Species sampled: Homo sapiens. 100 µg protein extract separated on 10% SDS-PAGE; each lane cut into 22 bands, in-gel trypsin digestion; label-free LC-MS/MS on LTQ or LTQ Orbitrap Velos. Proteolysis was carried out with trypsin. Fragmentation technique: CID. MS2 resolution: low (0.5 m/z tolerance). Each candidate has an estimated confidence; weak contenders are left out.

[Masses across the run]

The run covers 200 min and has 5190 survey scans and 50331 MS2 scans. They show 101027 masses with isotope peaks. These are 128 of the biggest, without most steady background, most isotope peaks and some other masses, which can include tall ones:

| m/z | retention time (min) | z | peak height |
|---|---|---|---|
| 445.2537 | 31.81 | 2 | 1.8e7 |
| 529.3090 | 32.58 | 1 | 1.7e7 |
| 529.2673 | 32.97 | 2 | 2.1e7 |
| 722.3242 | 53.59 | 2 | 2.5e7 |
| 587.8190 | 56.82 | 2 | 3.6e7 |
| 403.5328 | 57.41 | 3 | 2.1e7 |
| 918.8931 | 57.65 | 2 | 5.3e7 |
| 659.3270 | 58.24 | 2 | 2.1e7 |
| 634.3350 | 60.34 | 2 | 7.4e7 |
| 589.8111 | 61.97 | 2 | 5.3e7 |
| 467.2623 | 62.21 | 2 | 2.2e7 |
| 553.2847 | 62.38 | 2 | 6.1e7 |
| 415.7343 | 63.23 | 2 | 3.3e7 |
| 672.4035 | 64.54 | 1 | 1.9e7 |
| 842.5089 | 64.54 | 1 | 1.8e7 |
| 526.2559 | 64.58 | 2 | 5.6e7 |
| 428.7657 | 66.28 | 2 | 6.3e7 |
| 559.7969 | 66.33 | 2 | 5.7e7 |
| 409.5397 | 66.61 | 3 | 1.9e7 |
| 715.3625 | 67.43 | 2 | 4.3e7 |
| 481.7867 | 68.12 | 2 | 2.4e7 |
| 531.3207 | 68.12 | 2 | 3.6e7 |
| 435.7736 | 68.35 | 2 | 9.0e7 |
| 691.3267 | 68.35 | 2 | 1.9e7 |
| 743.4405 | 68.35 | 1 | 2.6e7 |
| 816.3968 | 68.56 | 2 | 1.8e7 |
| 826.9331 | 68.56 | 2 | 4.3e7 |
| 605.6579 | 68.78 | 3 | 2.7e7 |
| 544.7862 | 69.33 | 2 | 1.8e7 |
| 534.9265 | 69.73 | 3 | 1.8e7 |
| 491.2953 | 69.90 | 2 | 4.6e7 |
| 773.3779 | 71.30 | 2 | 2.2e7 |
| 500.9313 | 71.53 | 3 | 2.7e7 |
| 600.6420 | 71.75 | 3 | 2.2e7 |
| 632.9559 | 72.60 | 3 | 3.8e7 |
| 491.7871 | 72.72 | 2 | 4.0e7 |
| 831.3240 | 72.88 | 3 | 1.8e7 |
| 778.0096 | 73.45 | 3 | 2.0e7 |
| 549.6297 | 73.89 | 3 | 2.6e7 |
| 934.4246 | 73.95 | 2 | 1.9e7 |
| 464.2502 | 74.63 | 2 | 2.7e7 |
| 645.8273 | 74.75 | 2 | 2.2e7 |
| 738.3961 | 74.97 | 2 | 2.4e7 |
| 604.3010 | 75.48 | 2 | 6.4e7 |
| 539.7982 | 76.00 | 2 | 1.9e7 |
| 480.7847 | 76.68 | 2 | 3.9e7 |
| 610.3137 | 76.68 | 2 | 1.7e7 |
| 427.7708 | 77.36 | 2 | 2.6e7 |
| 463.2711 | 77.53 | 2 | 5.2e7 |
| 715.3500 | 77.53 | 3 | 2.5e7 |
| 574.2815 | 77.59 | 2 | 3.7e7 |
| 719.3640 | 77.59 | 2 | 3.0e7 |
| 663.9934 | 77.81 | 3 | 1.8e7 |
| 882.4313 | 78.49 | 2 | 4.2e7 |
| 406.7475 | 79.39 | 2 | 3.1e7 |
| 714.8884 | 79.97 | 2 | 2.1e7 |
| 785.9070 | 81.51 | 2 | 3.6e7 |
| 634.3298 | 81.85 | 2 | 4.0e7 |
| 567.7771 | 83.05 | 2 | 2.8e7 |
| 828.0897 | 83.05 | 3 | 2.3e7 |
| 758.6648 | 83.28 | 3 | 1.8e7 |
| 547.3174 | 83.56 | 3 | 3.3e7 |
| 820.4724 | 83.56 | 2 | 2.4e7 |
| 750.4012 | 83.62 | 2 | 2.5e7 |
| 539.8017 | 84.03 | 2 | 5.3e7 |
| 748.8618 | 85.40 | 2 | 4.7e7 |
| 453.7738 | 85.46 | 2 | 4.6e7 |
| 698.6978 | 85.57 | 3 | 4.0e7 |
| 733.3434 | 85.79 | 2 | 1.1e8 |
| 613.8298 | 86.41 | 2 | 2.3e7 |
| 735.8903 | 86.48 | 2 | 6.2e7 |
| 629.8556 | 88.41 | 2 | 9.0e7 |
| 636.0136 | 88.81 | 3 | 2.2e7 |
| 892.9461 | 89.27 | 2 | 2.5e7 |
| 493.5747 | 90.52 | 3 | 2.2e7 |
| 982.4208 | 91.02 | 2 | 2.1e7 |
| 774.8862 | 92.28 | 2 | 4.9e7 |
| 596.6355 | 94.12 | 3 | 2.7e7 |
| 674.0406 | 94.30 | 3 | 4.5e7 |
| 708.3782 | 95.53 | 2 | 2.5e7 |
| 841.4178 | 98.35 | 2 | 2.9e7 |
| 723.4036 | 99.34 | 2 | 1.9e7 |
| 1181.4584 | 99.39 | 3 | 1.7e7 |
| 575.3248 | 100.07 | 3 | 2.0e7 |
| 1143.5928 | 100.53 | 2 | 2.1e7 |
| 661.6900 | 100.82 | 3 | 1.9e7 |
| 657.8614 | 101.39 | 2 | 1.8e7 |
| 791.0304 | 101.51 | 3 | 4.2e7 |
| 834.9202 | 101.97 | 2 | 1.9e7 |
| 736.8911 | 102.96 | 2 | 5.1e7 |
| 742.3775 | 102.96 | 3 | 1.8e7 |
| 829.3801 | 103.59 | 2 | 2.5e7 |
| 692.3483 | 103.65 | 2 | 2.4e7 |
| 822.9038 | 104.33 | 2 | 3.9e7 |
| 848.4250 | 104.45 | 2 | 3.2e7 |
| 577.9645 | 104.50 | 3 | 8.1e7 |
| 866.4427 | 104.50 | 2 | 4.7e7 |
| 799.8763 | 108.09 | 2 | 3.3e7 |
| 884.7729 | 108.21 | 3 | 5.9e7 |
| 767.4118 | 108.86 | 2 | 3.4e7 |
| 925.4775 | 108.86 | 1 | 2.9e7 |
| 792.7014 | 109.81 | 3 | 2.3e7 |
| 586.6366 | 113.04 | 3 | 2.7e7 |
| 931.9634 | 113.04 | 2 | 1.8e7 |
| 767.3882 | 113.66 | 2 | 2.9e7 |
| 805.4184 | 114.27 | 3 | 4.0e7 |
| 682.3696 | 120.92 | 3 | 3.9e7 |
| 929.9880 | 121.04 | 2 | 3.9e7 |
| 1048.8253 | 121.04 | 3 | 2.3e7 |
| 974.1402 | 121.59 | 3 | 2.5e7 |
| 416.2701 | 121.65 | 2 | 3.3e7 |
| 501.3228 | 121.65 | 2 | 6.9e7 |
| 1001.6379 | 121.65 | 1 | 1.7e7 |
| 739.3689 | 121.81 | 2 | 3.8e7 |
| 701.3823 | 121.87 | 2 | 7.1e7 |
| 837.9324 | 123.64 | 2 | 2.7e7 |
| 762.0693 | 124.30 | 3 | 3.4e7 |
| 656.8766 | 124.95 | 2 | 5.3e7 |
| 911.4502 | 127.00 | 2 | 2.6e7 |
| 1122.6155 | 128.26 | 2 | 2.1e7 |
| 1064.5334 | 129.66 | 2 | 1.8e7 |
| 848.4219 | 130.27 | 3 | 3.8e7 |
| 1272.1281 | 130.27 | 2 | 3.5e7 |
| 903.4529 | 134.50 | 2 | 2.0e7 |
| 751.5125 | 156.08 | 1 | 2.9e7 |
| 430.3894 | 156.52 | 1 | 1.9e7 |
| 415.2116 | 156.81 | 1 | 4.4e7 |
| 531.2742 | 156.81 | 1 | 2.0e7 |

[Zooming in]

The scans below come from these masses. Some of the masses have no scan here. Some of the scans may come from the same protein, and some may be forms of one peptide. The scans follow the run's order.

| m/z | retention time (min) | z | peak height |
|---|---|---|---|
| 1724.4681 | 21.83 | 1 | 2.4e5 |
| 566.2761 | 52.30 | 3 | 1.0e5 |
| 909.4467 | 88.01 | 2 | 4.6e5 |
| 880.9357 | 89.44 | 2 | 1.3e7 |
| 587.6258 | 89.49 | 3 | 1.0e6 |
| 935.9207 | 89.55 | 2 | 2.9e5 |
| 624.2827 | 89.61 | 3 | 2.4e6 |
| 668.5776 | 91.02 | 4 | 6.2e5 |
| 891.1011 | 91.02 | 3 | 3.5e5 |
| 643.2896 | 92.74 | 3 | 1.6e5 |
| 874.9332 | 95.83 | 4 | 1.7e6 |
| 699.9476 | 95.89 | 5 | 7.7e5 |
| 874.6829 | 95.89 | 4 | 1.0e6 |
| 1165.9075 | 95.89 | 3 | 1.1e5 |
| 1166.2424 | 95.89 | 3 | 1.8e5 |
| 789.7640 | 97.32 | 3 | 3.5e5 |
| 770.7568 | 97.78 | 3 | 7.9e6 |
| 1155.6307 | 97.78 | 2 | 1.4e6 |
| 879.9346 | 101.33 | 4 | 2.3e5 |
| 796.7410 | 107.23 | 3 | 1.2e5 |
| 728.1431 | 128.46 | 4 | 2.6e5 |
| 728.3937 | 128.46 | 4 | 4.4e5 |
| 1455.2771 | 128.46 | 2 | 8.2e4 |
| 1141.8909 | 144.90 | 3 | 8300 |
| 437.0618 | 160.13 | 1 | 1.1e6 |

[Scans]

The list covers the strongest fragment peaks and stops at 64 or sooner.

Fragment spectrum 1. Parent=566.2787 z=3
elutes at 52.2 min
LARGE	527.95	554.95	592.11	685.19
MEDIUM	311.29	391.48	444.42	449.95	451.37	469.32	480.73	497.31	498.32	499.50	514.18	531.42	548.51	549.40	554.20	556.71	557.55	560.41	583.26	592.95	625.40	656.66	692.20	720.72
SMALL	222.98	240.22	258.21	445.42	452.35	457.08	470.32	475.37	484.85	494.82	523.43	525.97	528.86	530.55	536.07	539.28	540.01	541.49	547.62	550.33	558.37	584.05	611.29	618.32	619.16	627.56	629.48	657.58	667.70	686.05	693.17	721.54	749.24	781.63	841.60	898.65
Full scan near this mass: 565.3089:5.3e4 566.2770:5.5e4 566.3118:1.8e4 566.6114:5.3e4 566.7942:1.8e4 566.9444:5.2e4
Ion assignments: y4 (444.42), y6 +GQ (629.48), y8²⁺ +PD(+57.02) (449.95), y9²⁺ +R (527.95), y10²⁺ +Q (592.11), y11²⁺ +W (685.19), y11³⁺ (457.08), y12²⁺ +A (720.72), y12³⁺ (480.73), b10²⁺ (627.56), y6-H2O (611.29), b4-H2O (497.31), b9-H2O²⁺ or y5-H2O (554.20), prec-H2O³⁺ (560.41), y4 iso1 (445.42), b4-H2O iso1 (498.32)
Assignment: EQAWQRPD(+57.02)GQPATR
Certainty: 0.70
Other candidates: none in contention

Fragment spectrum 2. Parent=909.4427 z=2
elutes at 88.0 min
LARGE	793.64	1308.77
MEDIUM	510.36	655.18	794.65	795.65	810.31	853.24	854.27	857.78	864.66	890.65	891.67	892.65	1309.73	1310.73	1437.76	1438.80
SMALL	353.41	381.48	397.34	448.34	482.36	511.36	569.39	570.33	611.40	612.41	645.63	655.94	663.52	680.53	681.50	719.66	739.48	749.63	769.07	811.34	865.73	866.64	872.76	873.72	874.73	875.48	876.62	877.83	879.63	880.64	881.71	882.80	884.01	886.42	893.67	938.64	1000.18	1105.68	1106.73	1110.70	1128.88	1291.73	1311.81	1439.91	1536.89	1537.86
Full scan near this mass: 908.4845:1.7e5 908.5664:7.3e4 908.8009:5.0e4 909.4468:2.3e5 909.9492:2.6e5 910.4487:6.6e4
Ion assignments: y3 +LC(+57.02)R (448.34), y4 +Y (611.40), y5 +Q (739.48), y6 +A (810.31), y7 +Q (938.64), y8 +D(+57.02) (1110.70), y10 +PT (1308.77), y10²⁺ (655.18), y11 +E (1437.76), y12 +V (1536.89), y12²⁺ (769.07), y14²⁺ +PA (853.24), b4 (381.48), b5 +E (510.36), b8 +PTD(+57.02) (880.64), y10-NH3 (1291.73), a4 (353.41), a5 (482.36), a7 (680.53), b5 iso1 (511.36), y4 iso1 (612.41), y6 iso1 (811.34), b8 iso1 (881.71), y10 iso1 (1309.73), y11 iso1 (1438.80)
Assignment: LPAVEPTD(+57.02)QAQYLC(+57.02)R
Certainty: 0.90
Other candidates: none in contention

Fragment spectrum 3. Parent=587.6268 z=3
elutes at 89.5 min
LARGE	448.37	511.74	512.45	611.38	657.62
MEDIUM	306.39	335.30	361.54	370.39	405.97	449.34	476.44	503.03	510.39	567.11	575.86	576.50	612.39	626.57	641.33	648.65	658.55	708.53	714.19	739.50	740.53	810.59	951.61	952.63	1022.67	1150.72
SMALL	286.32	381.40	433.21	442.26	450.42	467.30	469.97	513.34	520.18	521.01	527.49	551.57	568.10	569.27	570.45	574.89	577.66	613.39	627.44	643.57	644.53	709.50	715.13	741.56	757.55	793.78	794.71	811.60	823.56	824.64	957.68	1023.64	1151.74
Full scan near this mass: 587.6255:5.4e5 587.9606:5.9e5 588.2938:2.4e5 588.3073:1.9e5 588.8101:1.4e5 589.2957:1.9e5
Compared with scan 2, this peptide measures about 57.01 Da lighter. Recurring here: that scan's b4, b5, y3, y4, y5 and y6. Moved by the same mass, divided by the ion's charge: that scan's b8 to 823.56, y10²⁺ to 626.57.
Ion assignments: y2 +C(+57.02)R (335.30), y3 +L (448.37), y4 +Y (611.38), y4²⁺ (306.39), y5 +Q (739.50), y5²⁺ (370.39), y6 +A (810.59), y6²⁺ (405.97), y7²⁺ +Q (469.97), y8²⁺ +D (527.49), y10²⁺ +PT (626.57), b4 (381.40), b5 +E (510.39), b7 +PT (708.53), b8 +D (823.56), b9 +Q (951.61), b9²⁺ (476.44), b10 +A (1022.67), b10²⁺ (511.74), b11 +Q (1150.72), b11²⁺ (575.86), b12²⁺ +Y (657.62), b13²⁺ +L (714.19), b10-H2O²⁺ (503.03), b11-H2O²⁺ (567.11), b12-H2O²⁺ (648.65), y3 iso1 (449.34), y4 iso1 (612.39), b7 iso1 (709.50), y6 iso1 (811.60), b9 iso1 (952.63), b10 iso1 (1023.64), b11 iso1 (1151.74)
Assignment: LPAVEPTDQAQYLC(+57.02)R
Certainty: 0.99
Other candidates: none in contention

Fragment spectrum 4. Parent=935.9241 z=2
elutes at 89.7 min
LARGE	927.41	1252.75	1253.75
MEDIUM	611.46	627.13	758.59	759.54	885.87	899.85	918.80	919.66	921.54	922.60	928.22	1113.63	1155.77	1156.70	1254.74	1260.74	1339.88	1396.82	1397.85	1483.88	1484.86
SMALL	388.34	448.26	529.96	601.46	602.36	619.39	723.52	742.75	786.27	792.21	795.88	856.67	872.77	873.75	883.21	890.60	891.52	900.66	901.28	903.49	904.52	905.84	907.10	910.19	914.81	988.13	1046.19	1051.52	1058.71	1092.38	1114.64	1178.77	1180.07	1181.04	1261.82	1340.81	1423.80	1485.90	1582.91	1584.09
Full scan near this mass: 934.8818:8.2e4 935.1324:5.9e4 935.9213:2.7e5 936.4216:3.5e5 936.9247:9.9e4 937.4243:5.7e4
Ion assignments: y3 +WSR (448.26), y4 +Y (611.46), y5 +F (758.59), y6 +Y (921.54), y7 +H (1058.71), y7²⁺ (529.96), y8 +P (1155.77), y9 +P (1252.75), y9²⁺ (627.13), y10 +S (1339.88), y11 +G (1396.82), y12 +S (1483.88), y12²⁺ (742.75), y13 +V (1582.91), y13²⁺ (792.21), b3 +C(+57.02)QV (388.34), b6 +SGS (619.39), b10 (1113.63), b11 +F (1260.74), b12 +Y (1423.80), y6-H2O (903.49), y6-NH3 (904.52), b6-H2O (601.46), b6-NH3 (602.36), prec-H2O²⁺ (927.41), y5 iso1 (759.54), y6 iso1 (922.60), b10 iso1 (1114.64), y8 iso1 (1156.70), y9 iso1 (1253.75), b11 iso1 (1261.82), y10 iso1 (1340.81), y12 iso1 (1484.86), y13 iso1 (1584.09)
Assignment: C(+57.02)QVSGSPPHYFYWSR
Certainty: 0.99
Other candidates: none in contention

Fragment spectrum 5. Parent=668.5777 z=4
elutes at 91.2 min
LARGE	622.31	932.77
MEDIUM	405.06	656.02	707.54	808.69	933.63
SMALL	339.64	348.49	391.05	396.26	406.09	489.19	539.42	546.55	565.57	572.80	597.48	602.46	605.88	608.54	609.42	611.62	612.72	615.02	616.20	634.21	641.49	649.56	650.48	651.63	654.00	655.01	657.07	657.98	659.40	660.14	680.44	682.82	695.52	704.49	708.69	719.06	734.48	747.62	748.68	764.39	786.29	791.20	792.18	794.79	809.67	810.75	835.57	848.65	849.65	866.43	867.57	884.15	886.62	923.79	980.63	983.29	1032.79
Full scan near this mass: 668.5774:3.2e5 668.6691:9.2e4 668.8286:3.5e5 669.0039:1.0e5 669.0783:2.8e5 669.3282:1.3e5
Ion assignments: y7 (649.56), y13²⁺ (719.06), y14²⁺ +G (747.62), y16²⁺ +DS (848.65), y17²⁺ +A (884.15), y18²⁺ +P (932.77), y18³⁺ (622.31), y19³⁺ +T (656.02), b5 (608.54), b6 +V (707.54), b7 +T (808.69), b7²⁺ (405.06), b6 iso1 (708.69), b7 iso1 (809.67)
Assignment: LRIPQVTPADSGEYVC(+57.02)HVSN(+0.98)GAGSR
Certainty: 0.90
Other candidates: none in contention

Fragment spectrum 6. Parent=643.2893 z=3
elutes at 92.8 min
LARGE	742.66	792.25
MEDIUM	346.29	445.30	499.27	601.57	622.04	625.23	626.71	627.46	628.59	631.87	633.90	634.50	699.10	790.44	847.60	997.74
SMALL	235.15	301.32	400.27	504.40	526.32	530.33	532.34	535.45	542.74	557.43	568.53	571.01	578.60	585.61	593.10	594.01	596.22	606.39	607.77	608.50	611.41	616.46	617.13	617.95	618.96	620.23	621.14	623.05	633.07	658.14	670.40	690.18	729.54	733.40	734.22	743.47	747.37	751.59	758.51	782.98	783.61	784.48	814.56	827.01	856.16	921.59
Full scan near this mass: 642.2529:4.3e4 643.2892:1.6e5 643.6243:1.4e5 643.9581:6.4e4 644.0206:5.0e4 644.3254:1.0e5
Relative to scan 4, this peptide measures about 57.01 Da heavier. Recurring here: that scan's y4, y9²⁺, y12²⁺ and y13²⁺. Shifted by that mass: scan 4's b3 to 445.30.
Ion assignments: y4 (611.41), y9²⁺ (626.71), y10²⁺ +S (670.40), y11²⁺ +G (699.10), y12²⁺ +S (742.66), y13²⁺ +V (792.25), b2 +(+57.02)-C(+57.02)Q (346.29), b3 +V (445.30), b4 +S (532.34)
Assignment: (+57.02)-C(+57.02)QVSGSPPHYFYWSR
Certainty: 0.90
Other candidates: none in contention

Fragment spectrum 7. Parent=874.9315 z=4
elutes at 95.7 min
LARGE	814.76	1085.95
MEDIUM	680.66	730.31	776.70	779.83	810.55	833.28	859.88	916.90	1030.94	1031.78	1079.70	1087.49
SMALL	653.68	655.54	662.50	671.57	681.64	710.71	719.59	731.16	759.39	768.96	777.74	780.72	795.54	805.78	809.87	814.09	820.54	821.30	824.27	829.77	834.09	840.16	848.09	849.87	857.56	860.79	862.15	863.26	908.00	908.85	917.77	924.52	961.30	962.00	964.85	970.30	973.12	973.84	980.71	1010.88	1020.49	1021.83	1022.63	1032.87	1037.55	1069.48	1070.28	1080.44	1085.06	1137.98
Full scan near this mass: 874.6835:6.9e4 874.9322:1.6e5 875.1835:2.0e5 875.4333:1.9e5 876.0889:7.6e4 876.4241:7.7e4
Ion assignments: y13²⁺ (730.31), y14²⁺ +V (779.83), y15²⁺ +C(+57.02) (859.88), y16²⁺ +N (916.90), y17²⁺ +L (973.84), y18²⁺ +D (1030.94), y19²⁺ +L (1087.49), y30³⁺ (1085.95), b10 (1037.55), b15²⁺ (776.70), b16²⁺ +L (833.28), b18²⁺ or b28-H2O³⁺ (970.30)
Assignment: IEPSSSHVAEGQTLDLNC(+57.02)VVPGQ(+0.98)AHAQVTWHK
Certainty: 0.20
Other candidates: IEPSSSHVAEGQTLDLNC(+57.02)VVPGQAHAQ(+0.98)VTWHK 0.15; IEPSSSHVAEGQTLDLN(+0.98)C(+57.02)VVPGQAHAQVTWHK 0.15

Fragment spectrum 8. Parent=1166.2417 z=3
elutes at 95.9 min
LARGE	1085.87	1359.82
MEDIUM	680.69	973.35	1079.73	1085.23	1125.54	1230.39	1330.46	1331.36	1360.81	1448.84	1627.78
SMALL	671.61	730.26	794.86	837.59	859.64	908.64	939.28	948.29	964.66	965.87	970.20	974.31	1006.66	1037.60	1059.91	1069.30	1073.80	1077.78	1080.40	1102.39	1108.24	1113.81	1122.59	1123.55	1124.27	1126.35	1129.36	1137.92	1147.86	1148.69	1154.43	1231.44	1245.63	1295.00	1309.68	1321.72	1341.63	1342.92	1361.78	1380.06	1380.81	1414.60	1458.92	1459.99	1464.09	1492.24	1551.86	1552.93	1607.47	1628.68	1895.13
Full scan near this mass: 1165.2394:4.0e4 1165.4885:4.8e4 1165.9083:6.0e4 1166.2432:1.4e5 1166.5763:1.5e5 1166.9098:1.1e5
Ion assignments: y8 (1006.66), y9 +A (1077.78), y12 +PGQ (1359.82), y12²⁺ (680.69), y13 +V (1458.92), y15²⁺ +C(+57.02)V (859.64), y17²⁺ +LN(+0.98) (973.35), y24²⁺ (1330.46), y26²⁺ +HV (1448.84), y27²⁺ +S (1492.24), y30²⁺ +PSS (1627.78), y30³⁺ (1085.87), b8 (837.59), b9 +A (908.64), b10 +E (1037.60), b15 (1551.86), b28²⁺ (1464.09), b30²⁺ +TW (1607.47), y12 iso1 (1360.81), b15 iso1 (1552.93)
Assignment: IEPSSSHVAEGQTLDLN(+0.98)C(+57.02)VVPGQAHAQVTWHK
Certainty: 0.75
Other candidates: IEPSSSHVAEGQ(+0.98)TLDLNC(+57.02)VVPGQAHAQVTWHK 0.10; IEPSSSHVAEGQTLDLNC(+57.02)VVPGQ(+0.98)AHAQVTWHK 0.05

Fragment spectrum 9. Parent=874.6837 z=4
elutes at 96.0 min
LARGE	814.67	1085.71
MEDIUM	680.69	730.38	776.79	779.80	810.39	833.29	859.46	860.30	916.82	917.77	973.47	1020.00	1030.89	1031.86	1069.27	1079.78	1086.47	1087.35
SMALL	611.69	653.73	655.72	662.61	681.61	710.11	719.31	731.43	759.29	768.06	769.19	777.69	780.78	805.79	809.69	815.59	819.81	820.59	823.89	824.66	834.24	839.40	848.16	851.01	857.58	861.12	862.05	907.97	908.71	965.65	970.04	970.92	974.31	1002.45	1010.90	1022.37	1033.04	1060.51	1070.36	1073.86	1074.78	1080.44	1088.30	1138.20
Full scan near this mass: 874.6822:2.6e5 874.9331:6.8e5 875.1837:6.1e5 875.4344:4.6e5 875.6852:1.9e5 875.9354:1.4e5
Ion assignments: y12²⁺ (680.69), y13²⁺ +V (730.38), y15²⁺ +C(+57.02)V (859.46), y16²⁺ +N (916.82), y17²⁺ +L (973.47), y18²⁺ +D (1030.89), b15²⁺ (776.79), b16²⁺ +L (833.29), b18²⁺ +NC(+57.02) (970.04), b20²⁺ +VV (1069.27)
Assignment: IEPSSSHVAEGQTLDLNC(+57.02)VVPGQAHAQVTWHK
Certainty: 0.90
Other candidates: none in contention

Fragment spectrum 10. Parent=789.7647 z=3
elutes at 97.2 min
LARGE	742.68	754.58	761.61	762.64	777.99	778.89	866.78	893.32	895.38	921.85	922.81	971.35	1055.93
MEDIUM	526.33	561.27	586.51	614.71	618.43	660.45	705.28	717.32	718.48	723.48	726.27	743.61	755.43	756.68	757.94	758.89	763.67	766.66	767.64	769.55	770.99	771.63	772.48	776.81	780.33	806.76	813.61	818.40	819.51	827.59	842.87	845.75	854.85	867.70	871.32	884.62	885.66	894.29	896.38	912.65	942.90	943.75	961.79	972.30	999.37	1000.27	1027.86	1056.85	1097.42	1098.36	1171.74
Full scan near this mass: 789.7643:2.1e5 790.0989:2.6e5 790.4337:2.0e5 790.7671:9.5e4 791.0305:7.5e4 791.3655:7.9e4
Ion assignments: y4 (561.27), y5 +V (660.45), y6 +T (761.61), y8 +TV (961.79), y10 +PI (1171.74), y10²⁺ (586.51), y13²⁺ +PSK (742.68), y14²⁺ +A (777.99), y15²⁺ +E(+57.02) (871.32), y16²⁺ +T (921.85), y17²⁺ +V (971.35), y18²⁺ +L (1027.86), b5 (526.33), b7 +TE(+57.02) (813.61), b8 +A (884.62), b14²⁺ (754.58), b16²⁺ +VT (854.85), b20²⁺ (1097.42), b16-H2O²⁺ (845.75), b8 iso1 (885.66)
Assignment: AELLVTE(+57.02)APSKPITVTVEEQR
Certainty: 0.55
Other candidates: AE(+57.02)LLVTEAPSKPITVTVEEQR 0.15

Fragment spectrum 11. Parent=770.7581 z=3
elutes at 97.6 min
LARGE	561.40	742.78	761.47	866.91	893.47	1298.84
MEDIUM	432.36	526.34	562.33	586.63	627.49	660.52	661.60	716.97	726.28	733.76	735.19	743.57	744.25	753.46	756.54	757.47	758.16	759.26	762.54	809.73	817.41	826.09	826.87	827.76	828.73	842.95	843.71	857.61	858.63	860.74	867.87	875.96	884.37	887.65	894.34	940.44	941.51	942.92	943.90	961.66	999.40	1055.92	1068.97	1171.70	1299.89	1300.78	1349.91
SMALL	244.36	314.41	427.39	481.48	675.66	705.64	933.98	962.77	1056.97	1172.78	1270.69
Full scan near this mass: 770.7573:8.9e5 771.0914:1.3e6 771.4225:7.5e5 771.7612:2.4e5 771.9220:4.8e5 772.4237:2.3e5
Ion assignments: y3 +EQR (432.36), y4 +E (561.40), y5 +V (660.52), y6 +T (761.47), y8 +TV (961.66), y8²⁺ (481.48), y10 +PI (1171.70), y10²⁺ (586.63), y13²⁺ +PSK (742.78), y15²⁺ +EA (842.95), y16²⁺ +T (893.47), y17²⁺ +V (942.92), y18²⁺ +L (999.40), y19²⁺ +L (1055.92), b4 (427.39), b5 +V (526.34), b6 +T (627.49), b7 +E (756.54), b13 (1349.91), b13²⁺ (675.66), b14²⁺ +T (726.28), b16²⁺ +VT (826.09), b17²⁺ +V (875.96), b18²⁺ +E (940.44), b20²⁺ +EQ (1068.97), b3 or b6²⁺ (314.41), y4 iso1 (562.33), y5 iso1 (661.60), b7 iso1 (757.47), y6 iso1 (762.54), y8 iso1 (962.77), y10 iso1 (1172.78)
Assignment: AELLVTEAPSKPITVTVEEQR
Certainty: 0.99
Other candidates: none in contention

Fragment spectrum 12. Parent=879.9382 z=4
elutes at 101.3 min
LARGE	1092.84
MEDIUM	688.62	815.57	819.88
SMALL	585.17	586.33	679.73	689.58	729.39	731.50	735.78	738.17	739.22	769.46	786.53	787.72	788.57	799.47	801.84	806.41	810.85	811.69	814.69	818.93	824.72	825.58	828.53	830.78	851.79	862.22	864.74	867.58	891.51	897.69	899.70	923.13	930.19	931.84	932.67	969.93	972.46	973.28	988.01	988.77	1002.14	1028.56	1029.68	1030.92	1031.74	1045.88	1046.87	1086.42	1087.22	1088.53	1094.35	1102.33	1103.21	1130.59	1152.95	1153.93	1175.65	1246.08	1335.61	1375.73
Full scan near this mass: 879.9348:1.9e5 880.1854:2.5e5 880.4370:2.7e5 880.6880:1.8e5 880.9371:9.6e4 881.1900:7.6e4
Ion assignments: y12²⁺ (688.62), y13²⁺ +V (738.17), y14²⁺ +V (787.72), y19²⁺ (1102.33), y25³⁺ (930.19), b10 (1028.56), b16-H2O²⁺ or b16-NH3²⁺ (819.88), b10 iso1 (1029.68)
Assignment: IEPSSSQVAEGQTLDLNC(+71.04)VVPGQSHAQVTWHK
Certainty: 0.70
Other candidates: none in contention

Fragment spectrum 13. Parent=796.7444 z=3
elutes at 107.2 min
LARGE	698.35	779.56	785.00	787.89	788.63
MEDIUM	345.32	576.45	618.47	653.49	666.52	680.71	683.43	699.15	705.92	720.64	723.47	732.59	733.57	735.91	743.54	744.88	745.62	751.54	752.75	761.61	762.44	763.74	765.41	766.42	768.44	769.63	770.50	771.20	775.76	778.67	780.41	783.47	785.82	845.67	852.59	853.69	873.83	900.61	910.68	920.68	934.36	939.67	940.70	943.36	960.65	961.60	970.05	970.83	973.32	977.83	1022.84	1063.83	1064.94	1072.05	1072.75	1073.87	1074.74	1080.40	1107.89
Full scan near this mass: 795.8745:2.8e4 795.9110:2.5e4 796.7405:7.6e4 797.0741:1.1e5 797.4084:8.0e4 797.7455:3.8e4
Ion assignments: y3 +VAR (345.32), y5 +C(+71.04)V (618.47), y6 +N (732.59), y7 +L (845.67), y8 +D (960.65), y12²⁺ (680.71), y13²⁺ +E (744.88), y17²⁺ (943.36), b9 (900.61), b18²⁺ (973.32), b19²⁺ +V (1022.84), b21²⁺ +VA (1107.89), b8-H2O (783.47), y9 or y20²⁺ (1073.87), y6 iso1 (733.57), y8 iso1 (961.60)
Assignment: IESSSPTVVEGQTLDLNC(+71.04)VVAR
Certainty: 0.40
Other candidates: none in contention

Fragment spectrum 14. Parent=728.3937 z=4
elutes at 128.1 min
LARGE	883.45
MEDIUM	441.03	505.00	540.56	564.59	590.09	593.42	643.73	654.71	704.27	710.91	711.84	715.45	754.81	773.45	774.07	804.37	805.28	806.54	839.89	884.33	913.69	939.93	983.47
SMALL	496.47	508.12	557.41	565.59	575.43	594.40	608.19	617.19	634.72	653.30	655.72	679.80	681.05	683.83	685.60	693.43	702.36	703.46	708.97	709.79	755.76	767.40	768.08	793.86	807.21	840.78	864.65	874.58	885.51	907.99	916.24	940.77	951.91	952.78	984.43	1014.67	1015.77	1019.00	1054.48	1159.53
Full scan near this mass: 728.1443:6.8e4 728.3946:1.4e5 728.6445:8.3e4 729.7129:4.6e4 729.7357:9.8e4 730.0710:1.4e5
Ion assignments: y14²⁺ (754.81), y15²⁺ +V (804.37), y16²⁺ +A (839.89), y17²⁺ +S (883.45), y18²⁺ +I (939.93), y19²⁺ +S (983.47), y20²⁺ +A (1019.00), y23²⁺ +PLA (1159.53), y23³⁺ (773.45), y24³⁺ +V (806.54), y27³⁺ +FSS (913.69), b6 (593.42), b19²⁺ (916.24), b20²⁺ +A (951.91), b6 iso1 (594.40)
Assignment: ATFSSVPLAASISAVSLEVAQPGPSN(+0.98)RPR
Certainty: 0.75
Other candidates: ATFSSVPLAASISAVSLEVAQ(+0.98)PGPSNRPR 0.10

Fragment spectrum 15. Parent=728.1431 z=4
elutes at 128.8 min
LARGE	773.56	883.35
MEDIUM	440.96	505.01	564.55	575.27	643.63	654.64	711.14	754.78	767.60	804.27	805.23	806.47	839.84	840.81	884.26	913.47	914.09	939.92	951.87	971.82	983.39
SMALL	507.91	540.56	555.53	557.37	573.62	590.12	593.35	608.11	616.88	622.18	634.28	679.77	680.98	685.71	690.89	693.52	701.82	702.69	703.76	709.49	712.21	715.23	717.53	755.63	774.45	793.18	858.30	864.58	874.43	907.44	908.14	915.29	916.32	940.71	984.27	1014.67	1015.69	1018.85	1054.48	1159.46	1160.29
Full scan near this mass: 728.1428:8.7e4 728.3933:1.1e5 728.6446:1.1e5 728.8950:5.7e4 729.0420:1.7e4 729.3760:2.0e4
Ion assignments: y8²⁺ (440.96), y9²⁺ +Q (505.01), y10²⁺ +A (540.56), y11²⁺ +V (590.12), y12²⁺ +E (654.64), y13²⁺ +L (711.14), y14²⁺ +S (754.78), y15²⁺ +V (804.27), y16²⁺ +A (839.84), y17²⁺ +S (883.35), y18²⁺ +I (939.92), y19²⁺ +S (983.39), y23³⁺ (773.56), y24³⁺ +V (806.47), y27³⁺ +FSS (913.47), b6 (593.35), b9 +PLA (874.43), b20²⁺ (951.87), b6-H2O (575.27), b11-H2O (1014.67), b14-H2O²⁺ (643.63)
Assignment: ATFSSVPLAASISAVSLEVAQPGPSNRPR
Certainty: 0.99
Other candidates: none in contention

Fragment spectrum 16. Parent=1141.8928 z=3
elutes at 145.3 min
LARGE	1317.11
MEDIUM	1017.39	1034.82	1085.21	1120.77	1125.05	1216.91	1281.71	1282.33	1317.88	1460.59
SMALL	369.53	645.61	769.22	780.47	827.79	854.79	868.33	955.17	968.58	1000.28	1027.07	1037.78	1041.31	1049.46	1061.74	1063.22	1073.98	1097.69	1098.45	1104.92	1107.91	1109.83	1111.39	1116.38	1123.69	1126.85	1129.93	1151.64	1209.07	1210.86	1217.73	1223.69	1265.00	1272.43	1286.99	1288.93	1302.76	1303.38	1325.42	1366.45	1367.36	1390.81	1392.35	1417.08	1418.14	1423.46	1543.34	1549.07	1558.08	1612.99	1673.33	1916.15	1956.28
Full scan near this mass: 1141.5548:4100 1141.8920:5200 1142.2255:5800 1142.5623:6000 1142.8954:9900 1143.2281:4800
Ion assignments: y11²⁺ (645.61), y18²⁺ (1017.39), y19²⁺ +L (1073.98), y20²⁺ +T (1125.05), y22²⁺ +GQ (1216.91), y23²⁺ +E (1281.71), y24²⁺ +A (1317.11), y25²⁺ +V (1366.45), y26²⁺ +T (1417.08), y27²⁺ +S (1460.59), b14 (1390.81), b25²⁺ (1265.00), b30²⁺ (1558.08), b23-H2O²⁺ (1151.64)
Assignment: IESSSSTVAEGQTLDLSC(+57.02)VVAGQAHAQ(+0.98)VTWYK
Certainty: 0.40
Other candidates: IESSSSTVAEGQTLDLSC(+57.02)VVAGQ(+0.98)AHAQVTWYK 0.35

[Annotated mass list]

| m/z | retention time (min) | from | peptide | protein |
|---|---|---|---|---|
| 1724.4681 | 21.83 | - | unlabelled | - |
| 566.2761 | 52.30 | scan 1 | EQAWQRPD(+57.02)GQPATR (uncertain) | HSPG2, if the peptide is right |
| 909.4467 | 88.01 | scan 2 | LPAVEPTD(+57.02)QAQYLC(+57.02)R | HSPG2 |
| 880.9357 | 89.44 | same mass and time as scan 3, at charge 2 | LPAVEPTDQAQYLC(+57.02)R | HSPG2 |
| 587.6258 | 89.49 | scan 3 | LPAVEPTDQAQYLC(+57.02)R | HSPG2 |
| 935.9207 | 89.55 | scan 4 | C(+57.02)QVSGSPPHYFYWSR | HSPG2 |
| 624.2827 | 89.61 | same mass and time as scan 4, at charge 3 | C(+57.02)QVSGSPPHYFYWSR | HSPG2 |
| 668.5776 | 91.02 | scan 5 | LRIPQVTPADSGEYVC(+57.02)HVSN(+0.98)GAGSR | HSPG2 |
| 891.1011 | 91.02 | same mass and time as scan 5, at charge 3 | LRIPQVTPADSGEYVC(+57.02)HVSN(+0.98)GAGSR | HSPG2 |
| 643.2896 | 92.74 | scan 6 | (+57.02)-C(+57.02)QVSGSPPHYFYWSR | HSPG2 |
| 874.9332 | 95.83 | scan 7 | IEPSSSHVAEGQTLDLNC(+57.02)VVPGQ(+0.98)AHAQVTWHK (only a guess) | HSPG2, if the peptide is right |
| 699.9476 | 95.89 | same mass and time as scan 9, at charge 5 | IEPSSSHVAEGQTLDLNC(+57.02)VVPGQAHAQVTWHK | HSPG2 |
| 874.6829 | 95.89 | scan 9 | IEPSSSHVAEGQTLDLNC(+57.02)VVPGQAHAQVTWHK | HSPG2 |
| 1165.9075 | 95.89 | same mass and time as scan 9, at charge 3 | IEPSSSHVAEGQTLDLNC(+57.02)VVPGQAHAQVTWHK | HSPG2 |
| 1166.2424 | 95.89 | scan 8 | IEPSSSHVAEGQTLDLN(+0.98)C(+57.02)VVPGQAHAQVTWHK (site uncertain) | HSPG2 |
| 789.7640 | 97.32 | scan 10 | AELLVTE(+57.02)APSKPITVTVEEQR (uncertain) | HSPG2, if the peptide is right |
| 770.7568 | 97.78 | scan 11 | AELLVTEAPSKPITVTVEEQR | HSPG2 |
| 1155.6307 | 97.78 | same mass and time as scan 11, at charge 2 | AELLVTEAPSKPITVTVEEQR | HSPG2 |
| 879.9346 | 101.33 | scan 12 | IEPSSSQVAEGQTLDLNC(+71.04)VVPGQSHAQVTWHK (uncertain) | HSPG2, if the peptide is right |
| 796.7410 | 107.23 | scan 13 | IESSSPTVVEGQTLDLNC(+71.04)VVAR (only a guess) | HSPG2, if the peptide is right |
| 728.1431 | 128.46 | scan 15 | ATFSSVPLAASISAVSLEVAQPGPSNRPR | HSPG2 |
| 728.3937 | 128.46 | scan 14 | ATFSSVPLAASISAVSLEVAQPGPSN(+0.98)RPR (site uncertain) | HSPG2 |
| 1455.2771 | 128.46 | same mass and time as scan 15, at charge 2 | ATFSSVPLAASISAVSLEVAQPGPSNRPR | HSPG2 |
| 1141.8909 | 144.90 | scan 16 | IESSSSTVAEGQTLDLSC(+57.02)VVAGQAHAQ(+0.98)VTWYK (only a guess) | HSPG2, if the peptide is right |
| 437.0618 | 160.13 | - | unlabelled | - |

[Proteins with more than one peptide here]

- Scans 2, 3, 4, 5, 6, 8, 9, 11, 14 and 15: 6 peptides of Basement membrane-specific heparan sulfate proteoglycan core protein (HSPG2, P98160). These scans cover residues 1495-1523, 1698-1712, 1759-1779, 1920-1934, 2156-2187 and 2585-2609 of its 4391 residues. Scans 1, 7, 10, 12, 13 and 16 may belong here too.